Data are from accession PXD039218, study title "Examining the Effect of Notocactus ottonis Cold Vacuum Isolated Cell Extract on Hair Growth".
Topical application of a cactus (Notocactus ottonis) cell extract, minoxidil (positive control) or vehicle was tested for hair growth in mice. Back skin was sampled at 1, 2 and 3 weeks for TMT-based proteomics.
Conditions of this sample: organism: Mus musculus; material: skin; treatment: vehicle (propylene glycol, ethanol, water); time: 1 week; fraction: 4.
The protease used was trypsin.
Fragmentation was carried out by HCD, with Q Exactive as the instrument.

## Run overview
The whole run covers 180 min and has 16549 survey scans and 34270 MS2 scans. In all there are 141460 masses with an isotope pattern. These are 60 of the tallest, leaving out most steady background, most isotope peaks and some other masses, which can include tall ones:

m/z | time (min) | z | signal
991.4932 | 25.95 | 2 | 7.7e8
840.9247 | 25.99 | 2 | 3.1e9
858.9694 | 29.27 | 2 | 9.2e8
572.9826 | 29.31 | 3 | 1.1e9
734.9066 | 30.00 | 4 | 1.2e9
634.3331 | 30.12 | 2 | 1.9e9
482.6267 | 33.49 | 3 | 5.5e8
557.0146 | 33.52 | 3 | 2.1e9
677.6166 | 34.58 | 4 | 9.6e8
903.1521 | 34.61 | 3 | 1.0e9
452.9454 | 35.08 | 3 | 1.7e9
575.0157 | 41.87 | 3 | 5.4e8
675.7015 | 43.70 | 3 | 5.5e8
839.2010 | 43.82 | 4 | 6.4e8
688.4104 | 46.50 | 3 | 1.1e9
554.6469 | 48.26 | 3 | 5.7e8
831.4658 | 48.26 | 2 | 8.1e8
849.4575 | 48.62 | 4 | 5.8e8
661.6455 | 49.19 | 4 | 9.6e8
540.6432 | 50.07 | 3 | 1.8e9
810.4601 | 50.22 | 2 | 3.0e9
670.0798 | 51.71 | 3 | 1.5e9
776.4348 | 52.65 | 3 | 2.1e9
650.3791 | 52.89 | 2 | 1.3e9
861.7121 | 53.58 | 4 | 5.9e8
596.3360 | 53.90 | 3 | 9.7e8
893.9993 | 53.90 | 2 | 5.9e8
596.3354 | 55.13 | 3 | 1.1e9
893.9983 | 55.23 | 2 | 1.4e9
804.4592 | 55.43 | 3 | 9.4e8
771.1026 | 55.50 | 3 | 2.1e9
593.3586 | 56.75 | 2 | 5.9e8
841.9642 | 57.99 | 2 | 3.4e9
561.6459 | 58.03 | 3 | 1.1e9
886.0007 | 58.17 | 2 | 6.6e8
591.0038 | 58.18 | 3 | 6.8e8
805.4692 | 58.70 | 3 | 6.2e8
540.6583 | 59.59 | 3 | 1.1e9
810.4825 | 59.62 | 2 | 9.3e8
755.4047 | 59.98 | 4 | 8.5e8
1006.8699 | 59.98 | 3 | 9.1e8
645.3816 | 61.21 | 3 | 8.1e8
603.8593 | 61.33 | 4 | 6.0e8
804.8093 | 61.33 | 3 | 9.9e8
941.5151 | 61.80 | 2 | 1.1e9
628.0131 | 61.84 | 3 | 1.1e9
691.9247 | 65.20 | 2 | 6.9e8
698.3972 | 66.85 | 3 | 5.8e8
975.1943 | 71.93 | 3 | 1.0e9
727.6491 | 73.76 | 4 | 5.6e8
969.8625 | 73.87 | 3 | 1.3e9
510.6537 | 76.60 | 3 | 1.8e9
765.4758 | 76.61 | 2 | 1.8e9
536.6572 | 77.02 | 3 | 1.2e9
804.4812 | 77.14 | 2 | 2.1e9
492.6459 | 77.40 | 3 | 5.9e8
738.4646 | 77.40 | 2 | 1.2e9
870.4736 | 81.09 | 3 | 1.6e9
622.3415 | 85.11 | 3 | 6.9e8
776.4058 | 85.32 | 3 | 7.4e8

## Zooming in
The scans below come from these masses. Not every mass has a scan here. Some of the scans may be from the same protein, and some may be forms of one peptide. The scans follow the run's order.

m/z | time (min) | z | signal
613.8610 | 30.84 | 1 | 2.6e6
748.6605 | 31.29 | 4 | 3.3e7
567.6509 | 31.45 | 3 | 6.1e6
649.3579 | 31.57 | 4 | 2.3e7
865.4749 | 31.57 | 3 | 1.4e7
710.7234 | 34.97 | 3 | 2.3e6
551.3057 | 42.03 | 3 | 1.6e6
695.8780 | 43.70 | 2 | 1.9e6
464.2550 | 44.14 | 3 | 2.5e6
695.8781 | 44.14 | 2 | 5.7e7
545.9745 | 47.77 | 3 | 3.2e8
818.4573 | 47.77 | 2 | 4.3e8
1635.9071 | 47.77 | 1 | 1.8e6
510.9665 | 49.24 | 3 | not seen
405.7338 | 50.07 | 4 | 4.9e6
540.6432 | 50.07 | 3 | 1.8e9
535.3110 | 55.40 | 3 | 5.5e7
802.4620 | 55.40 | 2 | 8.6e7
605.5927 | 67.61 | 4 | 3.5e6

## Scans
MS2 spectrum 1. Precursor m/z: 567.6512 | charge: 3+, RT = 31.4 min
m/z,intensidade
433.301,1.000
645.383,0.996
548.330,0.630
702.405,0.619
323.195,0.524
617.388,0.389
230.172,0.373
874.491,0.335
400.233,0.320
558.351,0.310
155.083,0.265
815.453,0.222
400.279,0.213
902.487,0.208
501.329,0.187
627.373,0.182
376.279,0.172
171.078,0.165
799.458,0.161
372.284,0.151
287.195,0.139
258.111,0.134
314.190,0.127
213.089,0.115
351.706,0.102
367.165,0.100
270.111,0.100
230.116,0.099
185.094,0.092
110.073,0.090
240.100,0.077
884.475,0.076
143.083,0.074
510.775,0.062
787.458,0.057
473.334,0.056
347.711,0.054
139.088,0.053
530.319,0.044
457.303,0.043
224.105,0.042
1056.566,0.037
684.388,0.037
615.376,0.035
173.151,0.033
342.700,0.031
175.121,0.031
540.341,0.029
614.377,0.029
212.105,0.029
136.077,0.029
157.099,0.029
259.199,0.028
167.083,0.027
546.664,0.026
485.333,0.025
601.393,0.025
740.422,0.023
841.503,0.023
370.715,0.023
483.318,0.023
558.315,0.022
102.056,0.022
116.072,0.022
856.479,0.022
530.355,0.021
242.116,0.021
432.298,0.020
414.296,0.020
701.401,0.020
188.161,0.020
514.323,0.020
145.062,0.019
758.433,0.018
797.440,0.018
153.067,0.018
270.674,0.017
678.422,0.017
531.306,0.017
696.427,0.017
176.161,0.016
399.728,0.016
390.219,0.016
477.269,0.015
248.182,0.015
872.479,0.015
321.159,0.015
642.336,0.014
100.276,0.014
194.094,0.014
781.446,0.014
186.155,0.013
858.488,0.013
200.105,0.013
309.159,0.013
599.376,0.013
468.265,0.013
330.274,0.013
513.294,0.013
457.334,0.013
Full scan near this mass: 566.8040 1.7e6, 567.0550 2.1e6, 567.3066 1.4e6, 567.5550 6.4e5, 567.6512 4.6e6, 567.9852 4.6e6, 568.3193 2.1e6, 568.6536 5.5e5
Identified fragments: 376.279 is y1, 433.301 is y2, 548.330 is y3, 323.195 is y4(2+), 702.405 is y5, 351.706 is y5(2+), 799.458 is y6, 400.233 is y6(2+), 287.195 is b1, 400.279 is b2, 501.329 is b3, 558.351 is b4, 645.383 is b5, 758.433 is b6, 815.453 is b7, 902.487 is b8, 1056.566 is b10, 530.319 is y3-H2O, 531.306 is y3-NH3, 314.190 is y4-H2O(2+), 684.388 is y5-H2O, 342.700 is y5-H2O(2+), 781.446 is y6-H2O, 642.336 is y12-H2O(2+), 483.318 is b3-H2O, 540.341 is b4-H2O, 627.373 is b5-H2O, 740.422 is b6-H2O, 797.440 is b7-H2O, 884.475 is b8-H2O, 259.199 is a1, 372.284 is a2, 473.334 is a3, 530.355 is a4, 617.388 is a5, 787.458 is a7, 874.491 is a8, 143.083 is internal-P(+15.99)G-CO, 145.062 is internal-GS, 155.083 is internal-PG, 157.099 is internal-SP-CO, 167.083 is internal-SP-H2O, 171.078 is internal-P(+15.99)G, 185.094 is internal-SP, 213.089 is internal-PD, 224.105 is internal-GSP-H2O, 240.100 is internal-GSP(+15.99)-H2O, 242.116 is internal-GSP, 258.111 is internal-GSP(+15.99), 270.111 is internal-GPD, 367.165 is internal-PGPD, 230.172 is whole tag
Proposed peptides:
1. (+229.16)-GLTGSP(+15.99)GSPGPDGK(+229.16), moderate
From: Collagen alpha-1(I) chain (Col1a1, P11087, Mus musculus), if the peptide is right

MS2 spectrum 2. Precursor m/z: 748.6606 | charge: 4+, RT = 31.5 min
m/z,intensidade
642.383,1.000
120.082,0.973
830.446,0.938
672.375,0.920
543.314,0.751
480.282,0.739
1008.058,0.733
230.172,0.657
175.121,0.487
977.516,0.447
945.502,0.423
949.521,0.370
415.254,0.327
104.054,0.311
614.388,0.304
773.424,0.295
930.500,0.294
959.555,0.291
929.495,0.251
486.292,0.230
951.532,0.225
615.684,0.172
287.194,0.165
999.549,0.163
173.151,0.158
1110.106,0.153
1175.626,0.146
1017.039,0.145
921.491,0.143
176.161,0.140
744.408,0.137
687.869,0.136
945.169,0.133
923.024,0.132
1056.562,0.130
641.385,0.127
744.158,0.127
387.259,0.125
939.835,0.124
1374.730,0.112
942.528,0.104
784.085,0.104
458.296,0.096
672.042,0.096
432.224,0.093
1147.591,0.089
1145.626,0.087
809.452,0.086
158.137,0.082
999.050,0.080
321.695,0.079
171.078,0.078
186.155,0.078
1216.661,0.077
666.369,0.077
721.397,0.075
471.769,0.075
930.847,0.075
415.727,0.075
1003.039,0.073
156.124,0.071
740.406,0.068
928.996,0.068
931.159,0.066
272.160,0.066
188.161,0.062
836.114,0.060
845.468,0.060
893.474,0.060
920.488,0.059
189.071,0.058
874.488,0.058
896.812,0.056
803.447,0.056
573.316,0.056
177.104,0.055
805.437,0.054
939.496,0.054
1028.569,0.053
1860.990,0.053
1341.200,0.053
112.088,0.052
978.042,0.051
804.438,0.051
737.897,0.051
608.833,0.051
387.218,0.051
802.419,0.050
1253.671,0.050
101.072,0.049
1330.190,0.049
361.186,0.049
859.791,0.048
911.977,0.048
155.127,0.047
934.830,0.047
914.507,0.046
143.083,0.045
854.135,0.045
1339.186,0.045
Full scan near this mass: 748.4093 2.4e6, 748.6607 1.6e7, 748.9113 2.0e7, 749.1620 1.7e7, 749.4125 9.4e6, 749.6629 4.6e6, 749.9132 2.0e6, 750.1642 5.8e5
Identified fragments: 175.121 is y1, 361.186 is y3, 432.224 is y4, 959.555 is y7, 480.282 is y7(2+), 1145.626 is y9, 573.316 is y9(2+), 1216.661 is y10, 608.833 is y10(2+), 1374.730 is y12, 687.869 is y12(2+), 923.024 is y14(2+), 615.684 is y14(3+), 951.532 is y15(2+), 1008.058 is y16(2+), 672.375 is y16(3+), 721.397 is y17(3+), 1110.106 is y18(2+), 740.406 is y18(3+), 1175.626 is y19(2+), 784.085 is y19(3+), 1253.671 is y21(2+), 836.114 is y21(3+), 859.791 is y22(3+), 287.194 is b1, 415.254 is b2, 486.292 is b3, 543.314 is b4, 642.383 is b5, 773.424 is b6, 830.446 is b7, 977.516 is b8, 1147.591 is b10, 809.452 is b12(2+), 1017.039 is b17(2+), 854.135 is b20(3+), 939.835 is b23(3+), 942.528 is y7-NH3, 471.769 is y7-NH3(2+), 914.507 is y14-NH3(2+), 999.050 is y16-H2O(2+), 999.549 is y16-NH3(2+), 387.259 is a2, 458.296 is a3, 614.388 is a5, 949.521 is a8, 744.158 is precursor-H2O(4+), 744.408 is precursor-NH3(4+), 143.083 is internal-P(+15.99)G-CO, 171.078 is internal-P(+15.99)G, 189.071 is internal-MG, 641.385 is internal-P(+15.99)GP(+15.99)K(+229.16), 101.072 is imm(Q), 104.054 is imm(M), 112.088 is imm(R-NH3), 120.082 is imm(F), 230.172 is whole tag
Proposed peptides:
1. (+229.16)-GQAGVMGFP(+15.99)GP(+15.99)K(+229.16)GTAGEP(+15.99)GK(+229.16)AGER, moderate
From: Collagen alpha-1(I) chain (Col1a1, P11087, Mus musculus), if the peptide is right

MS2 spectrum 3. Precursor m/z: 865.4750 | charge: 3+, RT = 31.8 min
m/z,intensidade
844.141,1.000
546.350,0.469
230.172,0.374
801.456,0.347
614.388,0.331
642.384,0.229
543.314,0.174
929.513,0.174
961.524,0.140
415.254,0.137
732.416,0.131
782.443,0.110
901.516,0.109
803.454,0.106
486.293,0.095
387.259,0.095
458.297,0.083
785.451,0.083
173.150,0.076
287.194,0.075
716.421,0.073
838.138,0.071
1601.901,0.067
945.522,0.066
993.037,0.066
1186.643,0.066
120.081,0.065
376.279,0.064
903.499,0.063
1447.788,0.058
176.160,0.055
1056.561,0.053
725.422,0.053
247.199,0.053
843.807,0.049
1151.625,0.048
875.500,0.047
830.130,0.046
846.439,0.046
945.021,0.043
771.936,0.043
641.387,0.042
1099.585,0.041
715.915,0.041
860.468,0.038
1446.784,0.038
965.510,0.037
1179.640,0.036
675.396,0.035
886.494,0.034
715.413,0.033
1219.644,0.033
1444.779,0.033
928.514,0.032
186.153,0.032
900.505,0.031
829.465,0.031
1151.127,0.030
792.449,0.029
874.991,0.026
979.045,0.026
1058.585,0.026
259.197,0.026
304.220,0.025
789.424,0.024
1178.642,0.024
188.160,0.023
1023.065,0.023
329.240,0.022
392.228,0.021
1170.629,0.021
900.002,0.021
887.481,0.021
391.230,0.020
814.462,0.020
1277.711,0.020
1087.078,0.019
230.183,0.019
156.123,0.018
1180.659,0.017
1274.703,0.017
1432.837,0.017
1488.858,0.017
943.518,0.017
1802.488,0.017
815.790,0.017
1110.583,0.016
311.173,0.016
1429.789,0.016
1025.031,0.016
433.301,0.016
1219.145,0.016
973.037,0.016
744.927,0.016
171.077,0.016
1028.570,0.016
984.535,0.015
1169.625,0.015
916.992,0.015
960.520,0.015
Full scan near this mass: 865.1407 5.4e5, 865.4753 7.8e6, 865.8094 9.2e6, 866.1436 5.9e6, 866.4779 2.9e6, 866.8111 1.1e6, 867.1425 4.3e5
Identified fragments: 376.279 is y1, 433.301 is y2, 546.350 is y3, 675.396 is y4, 732.416 is y5, 803.454 is y6, 961.524 is y8, 716.421 is y10(2+), 1488.858 is y11, 744.927 is y11(2+), 1601.901 is y12, 801.456 is y12(2+), 874.991 is y13(2+), 903.499 is y14(2+), 287.194 is b1, 415.254 is b2, 486.293 is b3, 543.314 is b4, 642.384 is b5, 789.424 is b6, 846.439 is b7, 960.520 is b16(2+), 1025.031 is b17(2+), 785.451 is y6-H2O, 886.494 is y7-H2O, 887.481 is y7-NH3, 943.518 is y8-H2O, 792.449 is y12-H2O(2+), 725.422 is b6-CH4SO, 782.443 is b7-CH4SO, 929.513 is b8-CH4SO, 1099.585 is b10-CH4SO, 259.197 is a1, 387.259 is a2, 458.297 is a3, 614.388 is a5, 844.141 is precursor-CH4SO(3+), 171.077 is internal-P(+15.99)G, 641.387 is internal-P(+15.99)GP(+15.99)K(+229.16), 120.081 is imm(F), 230.172 is whole tag, 875.500 is y13(2+) iso1
Proposed peptides:
1. (+229.16)-GQAGVM(+15.99)GFP(+15.99)GP(+15.99)K(+229.16)GTAGEP(+15.99)GK(+229.16), strong
From: Collagen alpha-1(I) chain (Col1a1, P11087, Mus musculus)

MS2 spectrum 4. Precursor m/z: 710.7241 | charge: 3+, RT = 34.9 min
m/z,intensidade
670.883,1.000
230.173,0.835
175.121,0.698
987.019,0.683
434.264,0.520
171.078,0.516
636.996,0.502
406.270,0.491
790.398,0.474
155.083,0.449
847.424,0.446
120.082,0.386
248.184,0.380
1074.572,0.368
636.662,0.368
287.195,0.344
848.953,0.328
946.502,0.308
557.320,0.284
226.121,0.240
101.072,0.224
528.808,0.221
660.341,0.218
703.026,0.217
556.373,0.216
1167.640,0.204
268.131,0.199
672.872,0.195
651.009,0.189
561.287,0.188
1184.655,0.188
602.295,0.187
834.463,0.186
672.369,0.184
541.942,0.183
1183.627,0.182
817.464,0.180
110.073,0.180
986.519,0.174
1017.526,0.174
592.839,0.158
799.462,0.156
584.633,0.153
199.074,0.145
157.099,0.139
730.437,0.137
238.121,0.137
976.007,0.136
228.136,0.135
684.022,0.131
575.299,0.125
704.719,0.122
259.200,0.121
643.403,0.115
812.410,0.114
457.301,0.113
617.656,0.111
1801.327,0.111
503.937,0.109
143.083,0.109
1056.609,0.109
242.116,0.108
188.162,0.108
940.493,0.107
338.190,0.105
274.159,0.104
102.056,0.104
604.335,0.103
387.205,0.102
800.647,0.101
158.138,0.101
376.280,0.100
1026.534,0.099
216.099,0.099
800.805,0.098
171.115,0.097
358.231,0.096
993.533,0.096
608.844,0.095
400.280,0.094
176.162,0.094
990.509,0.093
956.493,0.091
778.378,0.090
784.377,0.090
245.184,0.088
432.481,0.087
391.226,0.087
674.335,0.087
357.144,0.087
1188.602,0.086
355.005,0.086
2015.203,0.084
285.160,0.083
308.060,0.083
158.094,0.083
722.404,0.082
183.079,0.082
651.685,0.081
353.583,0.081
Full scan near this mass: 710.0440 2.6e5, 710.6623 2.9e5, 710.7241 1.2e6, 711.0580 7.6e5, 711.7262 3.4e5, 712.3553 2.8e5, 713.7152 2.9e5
Identified fragments: 175.121 is y1, 602.295 is y6, 1056.609 is y8, 528.808 is y8(2+), 557.320 is y9(2+), 592.839 is y10(2+), 670.883 is y12(2+), 848.953 is y16(2+), 287.195 is b1, 434.264 is b2, 604.335 is b4, 790.398 is b6, 847.424 is b7, 1017.526 is b9, 158.094 is y1-NH3, 216.099 is y4-NH3(2+), 1167.640 is y10-NH3, 259.200 is a1, 406.270 is a2, 704.719 is precursor-H2O(3+), 226.121 is internal-AGP, 228.136 is internal-GVA, 242.116 is internal-P(+15.99)GA, 285.160 is internal-GVAG, 357.144 is internal-P(+15.99)GAD, 102.056 is imm(E), 120.082 is imm(F), 230.173 is whole tag
Proposed peptides:
1. (+229.16)-GFP(+15.99)GADGVAGPK(+229.16)GPSGER, moderate
From: Collagen alpha-1(I) chain (Col1a1, P11087, Mus musculus), if the peptide is right

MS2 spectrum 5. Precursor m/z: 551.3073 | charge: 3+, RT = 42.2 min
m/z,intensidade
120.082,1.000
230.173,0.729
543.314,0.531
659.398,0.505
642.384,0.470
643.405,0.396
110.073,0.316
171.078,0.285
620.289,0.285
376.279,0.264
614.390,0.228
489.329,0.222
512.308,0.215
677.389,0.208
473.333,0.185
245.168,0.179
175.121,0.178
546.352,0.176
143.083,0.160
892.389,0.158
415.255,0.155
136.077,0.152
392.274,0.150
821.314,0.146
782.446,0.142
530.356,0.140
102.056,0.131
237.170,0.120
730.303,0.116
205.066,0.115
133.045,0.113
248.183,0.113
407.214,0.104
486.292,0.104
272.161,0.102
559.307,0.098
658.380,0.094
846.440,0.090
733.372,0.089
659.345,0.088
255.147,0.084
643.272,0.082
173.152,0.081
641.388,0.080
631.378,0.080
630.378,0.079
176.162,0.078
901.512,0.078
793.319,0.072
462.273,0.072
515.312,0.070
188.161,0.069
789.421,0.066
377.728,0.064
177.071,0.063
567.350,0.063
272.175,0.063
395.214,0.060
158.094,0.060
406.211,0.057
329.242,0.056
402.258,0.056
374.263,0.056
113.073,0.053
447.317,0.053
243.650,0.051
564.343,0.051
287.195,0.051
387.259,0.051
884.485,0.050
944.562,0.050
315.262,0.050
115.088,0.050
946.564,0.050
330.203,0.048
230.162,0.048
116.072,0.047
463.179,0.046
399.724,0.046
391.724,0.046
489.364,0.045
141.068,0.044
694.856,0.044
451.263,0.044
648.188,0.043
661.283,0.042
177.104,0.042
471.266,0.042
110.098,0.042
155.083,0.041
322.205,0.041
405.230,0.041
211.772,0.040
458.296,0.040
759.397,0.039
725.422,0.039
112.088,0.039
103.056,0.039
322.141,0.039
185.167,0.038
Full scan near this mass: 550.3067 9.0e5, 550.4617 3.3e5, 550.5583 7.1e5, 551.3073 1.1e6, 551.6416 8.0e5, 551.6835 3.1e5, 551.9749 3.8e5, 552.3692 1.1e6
Compared with scan 3, the neutral mass is about 942.50 Da lighter. Shared peaks include that scan's b1, b2, b3, b4, b5, b6, b7 and y1. Moved by the same mass, divided by the ion's charge: that scan's y10(2+) to 245.168 (y2(2+) here), y11 to 546.352 (y3 here), y12 to 659.398 (y4 here), y12(2+) to 330.203 (y4(2+) here).
Identified fragments: 376.279 is y1, 489.329 is y2, 245.168 is y2(2+), 546.352 is y3, 659.398 is y4, 330.203 is y4(2+), 287.195 is b1, 415.255 is b2, 486.292 is b3, 543.314 is b4, 642.384 is b5, 789.421 is b6, 846.440 is b7, 641.388 is y4-H2O, 725.422 is b6-CH4SO, 782.446 is b7-CH4SO, 387.259 is a2, 458.296 is a3, 614.390 is a5, 120.082 is imm(F), 230.173 is whole tag
Proposed peptides:
1. (+229.16)-GQAGVM(+15.99)GFP(+15.99)GP(+15.99)K(+229.16), moderate
From: Collagen alpha-1(I) chain (Col1a1, P11087, Mus musculus), if the peptide is right

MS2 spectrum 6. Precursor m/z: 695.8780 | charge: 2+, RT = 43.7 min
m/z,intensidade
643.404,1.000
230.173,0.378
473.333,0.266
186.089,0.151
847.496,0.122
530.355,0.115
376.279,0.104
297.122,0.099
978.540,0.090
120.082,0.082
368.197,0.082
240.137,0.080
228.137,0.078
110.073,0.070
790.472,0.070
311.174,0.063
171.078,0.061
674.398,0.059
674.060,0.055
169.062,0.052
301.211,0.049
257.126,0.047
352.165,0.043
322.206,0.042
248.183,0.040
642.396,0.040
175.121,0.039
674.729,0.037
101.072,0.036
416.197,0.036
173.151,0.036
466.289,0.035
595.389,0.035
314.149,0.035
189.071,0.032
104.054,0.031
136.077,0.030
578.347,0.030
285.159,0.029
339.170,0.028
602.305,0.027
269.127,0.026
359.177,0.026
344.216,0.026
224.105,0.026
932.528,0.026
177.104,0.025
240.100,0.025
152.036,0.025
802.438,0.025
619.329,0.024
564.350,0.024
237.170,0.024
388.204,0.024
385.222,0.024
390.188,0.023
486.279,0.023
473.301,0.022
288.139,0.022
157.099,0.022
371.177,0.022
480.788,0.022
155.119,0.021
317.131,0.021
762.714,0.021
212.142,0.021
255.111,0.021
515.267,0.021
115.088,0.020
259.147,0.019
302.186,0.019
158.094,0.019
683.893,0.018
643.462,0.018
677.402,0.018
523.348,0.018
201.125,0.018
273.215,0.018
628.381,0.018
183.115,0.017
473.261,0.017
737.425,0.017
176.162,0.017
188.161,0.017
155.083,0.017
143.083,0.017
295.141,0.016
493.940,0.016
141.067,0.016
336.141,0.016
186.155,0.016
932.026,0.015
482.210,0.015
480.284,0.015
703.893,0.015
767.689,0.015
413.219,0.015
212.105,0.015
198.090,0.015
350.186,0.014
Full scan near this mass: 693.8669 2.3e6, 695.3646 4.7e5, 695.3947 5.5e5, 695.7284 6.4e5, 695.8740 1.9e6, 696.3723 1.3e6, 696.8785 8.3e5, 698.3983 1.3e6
Identified fragments: 376.279 is y1, 473.333 is y2, 530.355 is y3, 643.404 is y4, 790.472 is y5, 847.496 is y6, 978.540 is y7, 186.089 is b2, 257.126 is b3, 314.149 is b4, 413.219 is b5, 169.062 is b2-NH3, 240.100 is b3-NH3, 297.122 is b4-NH3, 158.094 is a2, 385.222 is a5, 143.083 is internal-P(+15.99)G-CO, 155.083 is internal-GP, 157.099 is internal-GV, 171.078 is internal-P(+15.99)G, 189.071 is internal-MG, 228.137 is internal-AGV, 288.139 is internal-GVM, 336.141 is internal-MGF, 359.177 is internal-AGVM, 101.072 is imm(Q), 104.054 is imm(M), 120.082 is imm(F), 230.173 is whole tag
Proposed peptides:
1. GQAGVMGFP(+15.99)GPK(+229.16), very strong
From: Collagen alpha-1(I) chain (Col1a1, P11087, Mus musculus)

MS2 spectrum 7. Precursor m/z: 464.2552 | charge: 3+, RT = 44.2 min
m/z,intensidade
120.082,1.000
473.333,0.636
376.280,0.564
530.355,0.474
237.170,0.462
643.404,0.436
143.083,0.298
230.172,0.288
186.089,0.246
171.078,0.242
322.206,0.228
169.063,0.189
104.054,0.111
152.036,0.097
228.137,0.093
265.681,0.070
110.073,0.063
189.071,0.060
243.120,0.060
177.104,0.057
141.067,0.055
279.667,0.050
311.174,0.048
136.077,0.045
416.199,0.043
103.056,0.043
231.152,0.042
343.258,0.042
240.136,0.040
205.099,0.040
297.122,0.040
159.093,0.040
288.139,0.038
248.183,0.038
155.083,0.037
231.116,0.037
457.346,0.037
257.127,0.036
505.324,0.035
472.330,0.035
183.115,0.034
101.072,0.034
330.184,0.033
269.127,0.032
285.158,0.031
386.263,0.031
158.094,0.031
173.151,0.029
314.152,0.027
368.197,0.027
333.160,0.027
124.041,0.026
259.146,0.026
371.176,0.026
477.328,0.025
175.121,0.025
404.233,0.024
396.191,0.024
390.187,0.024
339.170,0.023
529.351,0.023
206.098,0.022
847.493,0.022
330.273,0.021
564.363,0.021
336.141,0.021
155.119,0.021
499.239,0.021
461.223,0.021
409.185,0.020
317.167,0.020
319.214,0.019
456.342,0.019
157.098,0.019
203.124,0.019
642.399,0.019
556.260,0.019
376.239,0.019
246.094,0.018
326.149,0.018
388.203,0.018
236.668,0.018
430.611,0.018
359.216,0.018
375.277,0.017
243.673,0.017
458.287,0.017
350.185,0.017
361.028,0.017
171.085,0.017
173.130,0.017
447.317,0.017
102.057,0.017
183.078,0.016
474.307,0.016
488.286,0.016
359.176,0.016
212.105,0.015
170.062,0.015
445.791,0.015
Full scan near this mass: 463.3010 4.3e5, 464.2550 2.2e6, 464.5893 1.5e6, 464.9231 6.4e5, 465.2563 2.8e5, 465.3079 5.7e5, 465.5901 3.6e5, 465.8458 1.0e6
The same neutral mass as scan 6, in a different charge state and at about the same time. The peaks in common include that scan's b2, b3, b4, y1, y2, y3, y4 and y6.
Identified fragments: 376.280 is y1, 473.333 is y2, 237.170 is y2(2+), 530.355 is y3, 265.681 is y3(2+), 643.404 is y4, 322.206 is y4(2+), 847.493 is y6, 186.089 is b2, 257.127 is b3, 314.152 is b4, 169.063 is b2-NH3, 297.122 is b4-NH3, 396.191 is b5-NH3, 158.094 is a2, 143.083 is internal-P(+15.99)G-CO, 155.083 is internal-GP, 157.098 is internal-GV, 171.078 is internal-P(+15.99)G, 177.104 is internal-GF-CO, 189.071 is internal-MG, 205.099 is internal-GF, 228.137 is internal-AGV, 288.139 is internal-GVM, 336.141 is internal-MGF, 359.176 is internal-AGVM, 101.072 is imm(Q), 104.054 is imm(M), 120.082 is imm(F), 230.172 is whole tag
Proposed peptides:
1. GQAGVMGFP(+15.99)GPK(+229.16), strong
From: Collagen alpha-1(I) chain (Col1a1, P11087, Mus musculus)

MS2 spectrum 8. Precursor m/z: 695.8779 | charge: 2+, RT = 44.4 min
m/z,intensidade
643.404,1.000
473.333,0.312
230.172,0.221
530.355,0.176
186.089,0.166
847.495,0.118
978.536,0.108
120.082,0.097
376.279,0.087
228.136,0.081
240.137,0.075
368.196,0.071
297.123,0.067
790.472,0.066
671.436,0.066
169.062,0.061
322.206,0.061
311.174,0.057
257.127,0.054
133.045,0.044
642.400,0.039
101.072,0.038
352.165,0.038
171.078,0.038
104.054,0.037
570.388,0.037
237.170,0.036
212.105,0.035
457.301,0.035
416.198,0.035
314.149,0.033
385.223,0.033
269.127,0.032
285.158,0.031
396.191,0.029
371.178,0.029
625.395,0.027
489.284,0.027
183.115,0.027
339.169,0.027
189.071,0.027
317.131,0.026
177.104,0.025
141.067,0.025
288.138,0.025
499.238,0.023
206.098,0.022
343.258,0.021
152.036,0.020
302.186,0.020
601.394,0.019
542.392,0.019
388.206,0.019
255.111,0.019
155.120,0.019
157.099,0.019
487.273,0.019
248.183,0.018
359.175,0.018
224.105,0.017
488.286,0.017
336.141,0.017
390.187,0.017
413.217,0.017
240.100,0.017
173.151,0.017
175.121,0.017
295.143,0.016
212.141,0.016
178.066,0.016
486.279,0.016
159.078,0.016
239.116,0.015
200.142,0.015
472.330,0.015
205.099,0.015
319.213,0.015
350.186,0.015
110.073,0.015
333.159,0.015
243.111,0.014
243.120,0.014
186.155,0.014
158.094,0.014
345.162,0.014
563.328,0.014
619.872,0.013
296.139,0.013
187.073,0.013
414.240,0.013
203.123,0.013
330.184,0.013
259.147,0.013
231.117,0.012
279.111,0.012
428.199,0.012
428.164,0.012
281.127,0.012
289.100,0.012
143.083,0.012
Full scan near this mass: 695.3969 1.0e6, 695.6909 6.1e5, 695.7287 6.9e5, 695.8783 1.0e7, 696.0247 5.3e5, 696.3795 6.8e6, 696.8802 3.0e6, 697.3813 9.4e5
Same precursor as scan 6. Shared peaks include that scan's b5, y1, y2, y3, y4, y5, y6 and y7.
Identified fragments: 376.279 is y1, 473.333 is y2, 530.355 is y3, 643.404 is y4, 790.472 is y5, 847.495 is y6, 978.536 is y7, 186.089 is b2, 257.127 is b3, 314.149 is b4, 413.217 is b5, 625.395 is y4-H2O, 169.062 is b2-NH3, 239.116 is b3-H2O, 240.100 is b3-NH3, 296.139 is b4-H2O, 297.123 is b4-NH3, 396.191 is b5-NH3, 158.094 is a2, 385.223 is a5, 143.083 is internal-P(+15.99)G-CO, 157.099 is internal-GV, 171.078 is internal-P(+15.99)G, 177.104 is internal-GF-CO, 189.071 is internal-MG, 203.123 is internal-VM-CO, 205.099 is internal-GF, 228.136 is internal-AGV, 231.117 is internal-VM, 288.138 is internal-GVM, 336.141 is internal-MGF, 345.162 is internal-GVMG, 359.175 is internal-AGVM, 101.072 is imm(Q), 104.054 is imm(M), 120.082 is imm(F), 230.172 is whole tag
Proposed peptides:
1. GQAGVMGFP(+15.99)GPK(+229.16), very strong
From: Collagen alpha-1(I) chain (Col1a1, P11087, Mus musculus)

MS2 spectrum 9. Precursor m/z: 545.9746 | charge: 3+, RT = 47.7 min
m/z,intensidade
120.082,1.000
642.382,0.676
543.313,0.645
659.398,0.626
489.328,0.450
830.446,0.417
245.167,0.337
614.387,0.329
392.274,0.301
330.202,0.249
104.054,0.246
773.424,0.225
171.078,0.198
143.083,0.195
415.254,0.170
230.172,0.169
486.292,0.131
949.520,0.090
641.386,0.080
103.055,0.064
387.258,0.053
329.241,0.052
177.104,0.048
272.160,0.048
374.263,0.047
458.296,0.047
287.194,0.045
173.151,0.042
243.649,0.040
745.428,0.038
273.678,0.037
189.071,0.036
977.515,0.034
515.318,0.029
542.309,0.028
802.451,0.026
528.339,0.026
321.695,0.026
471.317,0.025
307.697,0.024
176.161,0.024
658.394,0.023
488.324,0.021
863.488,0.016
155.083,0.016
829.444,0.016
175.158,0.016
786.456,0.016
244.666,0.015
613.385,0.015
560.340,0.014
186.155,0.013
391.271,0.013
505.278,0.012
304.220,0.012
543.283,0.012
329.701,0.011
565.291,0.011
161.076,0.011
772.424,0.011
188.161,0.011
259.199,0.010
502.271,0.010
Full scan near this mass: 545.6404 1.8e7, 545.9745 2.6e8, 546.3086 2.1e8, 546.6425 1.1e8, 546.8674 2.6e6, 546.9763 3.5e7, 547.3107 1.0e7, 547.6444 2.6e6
Against scan 3, the neutral mass is about 958.50 Da lighter. Recurring here: that scan's b1, b2, b3, b4 and b5.
Identified fragments: 489.328 is y2, 245.167 is y2(2+), 273.678 is y3(2+), 659.398 is y4, 330.202 is y4(2+), 863.488 is y6, 287.194 is b1, 415.254 is b2, 486.292 is b3, 543.313 is b4, 642.382 is b5, 773.424 is b6, 830.446 is b7, 977.515 is b8, 471.317 is y2-H2O, 528.339 is y3-H2O, 641.386 is y4-H2O, 259.199 is a1, 387.258 is a2, 458.296 is a3, 515.318 is a4, 614.387 is a5, 745.428 is a6, 802.451 is a7, 949.520 is a8, 143.083 is internal-P(+15.99)G-CO, 161.076 is internal-MG-CO, 171.078 is internal-P(+15.99)G, 189.071 is internal-MG, 104.054 is imm(M), 120.082 is imm(F), 230.172 is whole tag
Proposed peptides:
1. (+229.16)-GQAGVMGFP(+15.99)GP(+15.99)K(+229.16), strong
From: Collagen alpha-1(I) chain (Col1a1, P11087, Mus musculus)

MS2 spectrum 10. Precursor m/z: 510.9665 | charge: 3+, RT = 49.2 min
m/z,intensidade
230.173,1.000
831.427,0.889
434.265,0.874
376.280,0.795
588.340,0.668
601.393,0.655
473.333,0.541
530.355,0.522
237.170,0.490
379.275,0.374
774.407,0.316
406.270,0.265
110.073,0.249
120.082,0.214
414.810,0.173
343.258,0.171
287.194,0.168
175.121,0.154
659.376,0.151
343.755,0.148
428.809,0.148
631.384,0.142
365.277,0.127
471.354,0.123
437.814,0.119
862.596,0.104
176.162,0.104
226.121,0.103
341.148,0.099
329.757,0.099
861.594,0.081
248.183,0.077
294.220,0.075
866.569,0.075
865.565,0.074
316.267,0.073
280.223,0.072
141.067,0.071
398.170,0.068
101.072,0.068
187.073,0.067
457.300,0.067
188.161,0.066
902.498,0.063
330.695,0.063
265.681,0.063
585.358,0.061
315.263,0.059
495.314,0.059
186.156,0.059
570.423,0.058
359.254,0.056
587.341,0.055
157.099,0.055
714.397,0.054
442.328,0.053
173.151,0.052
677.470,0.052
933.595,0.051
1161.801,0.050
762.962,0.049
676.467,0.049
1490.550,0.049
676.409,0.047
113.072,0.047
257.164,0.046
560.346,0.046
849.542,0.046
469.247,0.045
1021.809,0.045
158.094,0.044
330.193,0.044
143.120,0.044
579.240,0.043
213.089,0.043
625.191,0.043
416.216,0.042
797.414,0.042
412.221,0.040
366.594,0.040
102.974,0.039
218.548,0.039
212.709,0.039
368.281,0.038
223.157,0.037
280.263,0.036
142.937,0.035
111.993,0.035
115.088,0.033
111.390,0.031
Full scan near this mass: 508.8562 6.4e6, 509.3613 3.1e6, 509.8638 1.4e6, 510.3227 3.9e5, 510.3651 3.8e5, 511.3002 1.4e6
Identified fragments: 376.280 is y1, 473.333 is y2, 237.170 is y2(2+), 530.355 is y3, 265.681 is y3(2+), 601.393 is y4, 287.194 is b1, 434.265 is b2, 588.340 is b4, 659.376 is b5, 774.407 is b6, 831.427 is b7, 359.254 is y1-NH3, 406.270 is a2, 560.346 is a4, 631.384 is a5, 157.099 is internal-GV, 187.073 is internal-AD, 226.121 is internal-PGA, 341.148 is internal-PGAD, 398.170 is internal-PGADG, 120.082 is imm(F), 230.173 is whole tag
Proposed peptides:
1. (+229.16)-GFPGADGVAGPK(+229.16), very strong
From: Collagen alpha-1(I) chain (Col1a1, P11087, Mus musculus)

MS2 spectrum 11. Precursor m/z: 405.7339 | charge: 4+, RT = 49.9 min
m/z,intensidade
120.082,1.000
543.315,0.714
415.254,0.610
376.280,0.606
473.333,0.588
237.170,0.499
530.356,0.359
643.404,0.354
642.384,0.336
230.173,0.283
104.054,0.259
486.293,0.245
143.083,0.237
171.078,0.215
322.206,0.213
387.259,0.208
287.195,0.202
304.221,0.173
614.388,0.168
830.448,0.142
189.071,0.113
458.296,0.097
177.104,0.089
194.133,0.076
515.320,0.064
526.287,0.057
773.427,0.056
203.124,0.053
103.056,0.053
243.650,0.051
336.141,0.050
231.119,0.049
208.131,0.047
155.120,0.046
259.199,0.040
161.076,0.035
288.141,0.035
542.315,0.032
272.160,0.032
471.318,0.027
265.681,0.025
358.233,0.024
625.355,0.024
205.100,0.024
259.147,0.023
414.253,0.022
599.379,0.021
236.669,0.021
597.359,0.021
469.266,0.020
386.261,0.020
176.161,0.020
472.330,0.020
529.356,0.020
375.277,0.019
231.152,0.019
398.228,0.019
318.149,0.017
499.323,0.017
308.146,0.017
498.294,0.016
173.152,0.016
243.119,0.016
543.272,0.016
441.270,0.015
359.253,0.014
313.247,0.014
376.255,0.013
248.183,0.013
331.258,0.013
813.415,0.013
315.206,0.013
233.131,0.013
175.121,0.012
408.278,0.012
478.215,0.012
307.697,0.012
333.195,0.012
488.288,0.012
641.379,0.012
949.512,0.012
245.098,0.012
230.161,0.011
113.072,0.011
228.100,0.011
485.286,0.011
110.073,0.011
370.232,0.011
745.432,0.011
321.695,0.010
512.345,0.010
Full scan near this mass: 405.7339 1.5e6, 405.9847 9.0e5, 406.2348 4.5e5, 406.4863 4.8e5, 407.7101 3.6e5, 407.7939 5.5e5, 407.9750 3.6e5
Compared with scan 9, the neutral mass is about 16.00 Da lighter. Shared peaks include scan 9's b1, b2, b3, b4, b5, b6 and b7. Shifted by that mass, divided by the ion's charge: that scan's y2 to 473.333, y2(2+) to 237.170, y3(2+) to 265.681, y4 to 643.404, y4(2+) to 322.206.
Identified fragments: 376.280 is y1, 473.333 is y2, 237.170 is y2(2+), 530.356 is y3, 265.681 is y3(2+), 643.404 is y4, 322.206 is y4(2+), 287.195 is b1, 415.254 is b2, 486.293 is b3, 543.315 is b4, 642.384 is b5, 773.427 is b6, 830.448 is b7, 359.253 is y1-NH3, 512.345 is y3-H2O, 398.228 is b2-NH3, 469.266 is b3-NH3, 526.287 is b4-NH3, 625.355 is b5-NH3, 813.415 is b7-NH3, 259.199 is a1, 387.259 is a2, 458.296 is a3, 515.320 is a4, 614.388 is a5, 745.432 is a6, 143.083 is internal-P(+15.99)G-CO, 161.076 is internal-MG-CO, 171.078 is internal-P(+15.99)G, 177.104 is internal-GF-CO, 189.071 is internal-MG, 203.124 is internal-VM-CO, 205.100 is internal-GF, 231.119 is internal-VM, 288.141 is internal-GVM, 318.149 is internal-GFP(+15.99), 336.141 is internal-MGF, 104.054 is imm(M), 120.082 is imm(F), 230.173 is whole tag
Proposed peptides:
1. (+229.16)-GQAGVMGFP(+15.99)GPK(+229.16), very strong
From: Collagen alpha-1(I) chain (Col1a1, P11087, Mus musculus)

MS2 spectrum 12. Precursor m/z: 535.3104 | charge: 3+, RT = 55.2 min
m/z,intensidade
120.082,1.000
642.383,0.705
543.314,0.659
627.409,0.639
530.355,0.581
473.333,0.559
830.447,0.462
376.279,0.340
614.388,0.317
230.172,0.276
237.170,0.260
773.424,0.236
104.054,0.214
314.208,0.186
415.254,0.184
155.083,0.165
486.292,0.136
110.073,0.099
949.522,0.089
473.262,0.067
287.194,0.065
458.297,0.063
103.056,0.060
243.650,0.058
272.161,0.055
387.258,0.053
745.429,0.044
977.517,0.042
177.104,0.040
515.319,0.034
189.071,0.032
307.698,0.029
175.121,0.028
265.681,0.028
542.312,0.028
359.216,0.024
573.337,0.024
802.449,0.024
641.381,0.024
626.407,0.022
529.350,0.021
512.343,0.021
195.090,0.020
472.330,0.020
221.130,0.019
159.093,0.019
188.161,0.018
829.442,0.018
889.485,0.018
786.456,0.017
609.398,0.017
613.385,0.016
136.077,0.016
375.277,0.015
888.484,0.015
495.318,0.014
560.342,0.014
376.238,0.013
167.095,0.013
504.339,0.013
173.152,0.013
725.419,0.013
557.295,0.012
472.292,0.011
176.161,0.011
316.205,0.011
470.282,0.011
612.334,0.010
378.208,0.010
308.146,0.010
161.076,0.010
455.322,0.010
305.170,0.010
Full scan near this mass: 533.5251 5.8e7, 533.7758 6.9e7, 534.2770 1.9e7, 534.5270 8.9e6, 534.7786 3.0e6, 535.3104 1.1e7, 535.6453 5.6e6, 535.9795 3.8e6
Relative to scan 11, this peptide measures about 16.00 Da lighter. Shared peaks include scan 11's b5, b6, b7, y1, y2, y2(2+), y3 and y3(2+). Shifted by that mass, divided by the ion's charge: scan 11's y4 to 627.409, y4(2+) to 314.208.
Identified fragments: 376.279 is y1, 473.333 is y2, 237.170 is y2(2+), 530.355 is y3, 265.681 is y3(2+), 627.409 is y4, 314.208 is y4(2+), 287.194 is b1, 415.254 is b2, 486.292 is b3, 543.314 is b4, 642.383 is b5, 773.424 is b6, 830.447 is b7, 977.517 is b8, 455.322 is y2-H2O, 512.343 is y3-H2O, 609.398 is y4-H2O, 473.262 is y7-NH3(2+), 387.258 is a2, 458.297 is a3, 515.319 is a4, 614.388 is a5, 745.429 is a6, 802.449 is a7, 949.522 is a8, 155.083 is internal-PG, 161.076 is internal-MG-CO, 189.071 is internal-MG, 104.054 is imm(M), 120.082 is imm(F), 230.172 is whole tag
Proposed peptides:
1. (+229.16)-GQAGVMGFPGPK(+229.16), very strong
From: Collagen alpha-1(I) chain (Col1a1, P11087, Mus musculus)

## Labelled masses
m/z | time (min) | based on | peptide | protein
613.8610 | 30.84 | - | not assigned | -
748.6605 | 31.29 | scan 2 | (+229.16)-GQAGVMGFP(+15.99)GP(+15.99)K(+229.16)GTAGEP(+15.99)GK(+229.16)AGER (uncertain) | Col1a1, if the peptide is right
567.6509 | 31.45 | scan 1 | (+229.16)-GLTGSP(+15.99)GSPGPDGK(+229.16) (uncertain) | Col1a1, if the peptide is right
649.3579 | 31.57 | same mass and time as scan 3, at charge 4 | (+229.16)-GQAGVM(+15.99)GFP(+15.99)GP(+15.99)K(+229.16)GTAGEP(+15.99)GK(+229.16) | Col1a1
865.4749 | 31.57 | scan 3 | (+229.16)-GQAGVM(+15.99)GFP(+15.99)GP(+15.99)K(+229.16)GTAGEP(+15.99)GK(+229.16) | Col1a1
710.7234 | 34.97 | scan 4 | (+229.16)-GFP(+15.99)GADGVAGPK(+229.16)GPSGER (uncertain) | Col1a1, if the peptide is right
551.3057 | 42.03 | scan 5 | (+229.16)-GQAGVM(+15.99)GFP(+15.99)GP(+15.99)K(+229.16) (uncertain) | Col1a1, if the peptide is right
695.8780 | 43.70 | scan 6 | GQAGVMGFP(+15.99)GPK(+229.16) | Col1a1
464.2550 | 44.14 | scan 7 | GQAGVMGFP(+15.99)GPK(+229.16) | Col1a1
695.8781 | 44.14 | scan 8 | GQAGVMGFP(+15.99)GPK(+229.16) | Col1a1
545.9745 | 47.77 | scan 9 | (+229.16)-GQAGVMGFP(+15.99)GP(+15.99)K(+229.16) | Col1a1
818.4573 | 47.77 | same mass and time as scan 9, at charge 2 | (+229.16)-GQAGVMGFP(+15.99)GP(+15.99)K(+229.16) | Col1a1
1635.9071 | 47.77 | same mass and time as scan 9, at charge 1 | (+229.16)-GQAGVMGFP(+15.99)GP(+15.99)K(+229.16) | Col1a1
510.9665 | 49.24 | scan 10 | (+229.16)-GFPGADGVAGPK(+229.16) | Col1a1
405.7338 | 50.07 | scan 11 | (+229.16)-GQAGVMGFP(+15.99)GPK(+229.16) | Col1a1
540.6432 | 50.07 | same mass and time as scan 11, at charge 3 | (+229.16)-GQAGVMGFP(+15.99)GPK(+229.16) | Col1a1
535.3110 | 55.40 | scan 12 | (+229.16)-GQAGVMGFPGPK(+229.16) | Col1a1
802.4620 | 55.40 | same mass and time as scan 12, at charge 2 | (+229.16)-GQAGVMGFPGPK(+229.16) | Col1a1
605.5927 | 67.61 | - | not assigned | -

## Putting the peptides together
- Scans 3, 6, 7, 8, 9, 10, 11 and 12: 3 peptides of Collagen alpha-1(I) chain (Col1a1, P11087, Mus musculus). These scans cover residues 483-494 and 564-583 of its 1453 residues. Scans 1, 2, 4 and 5 may belong here too.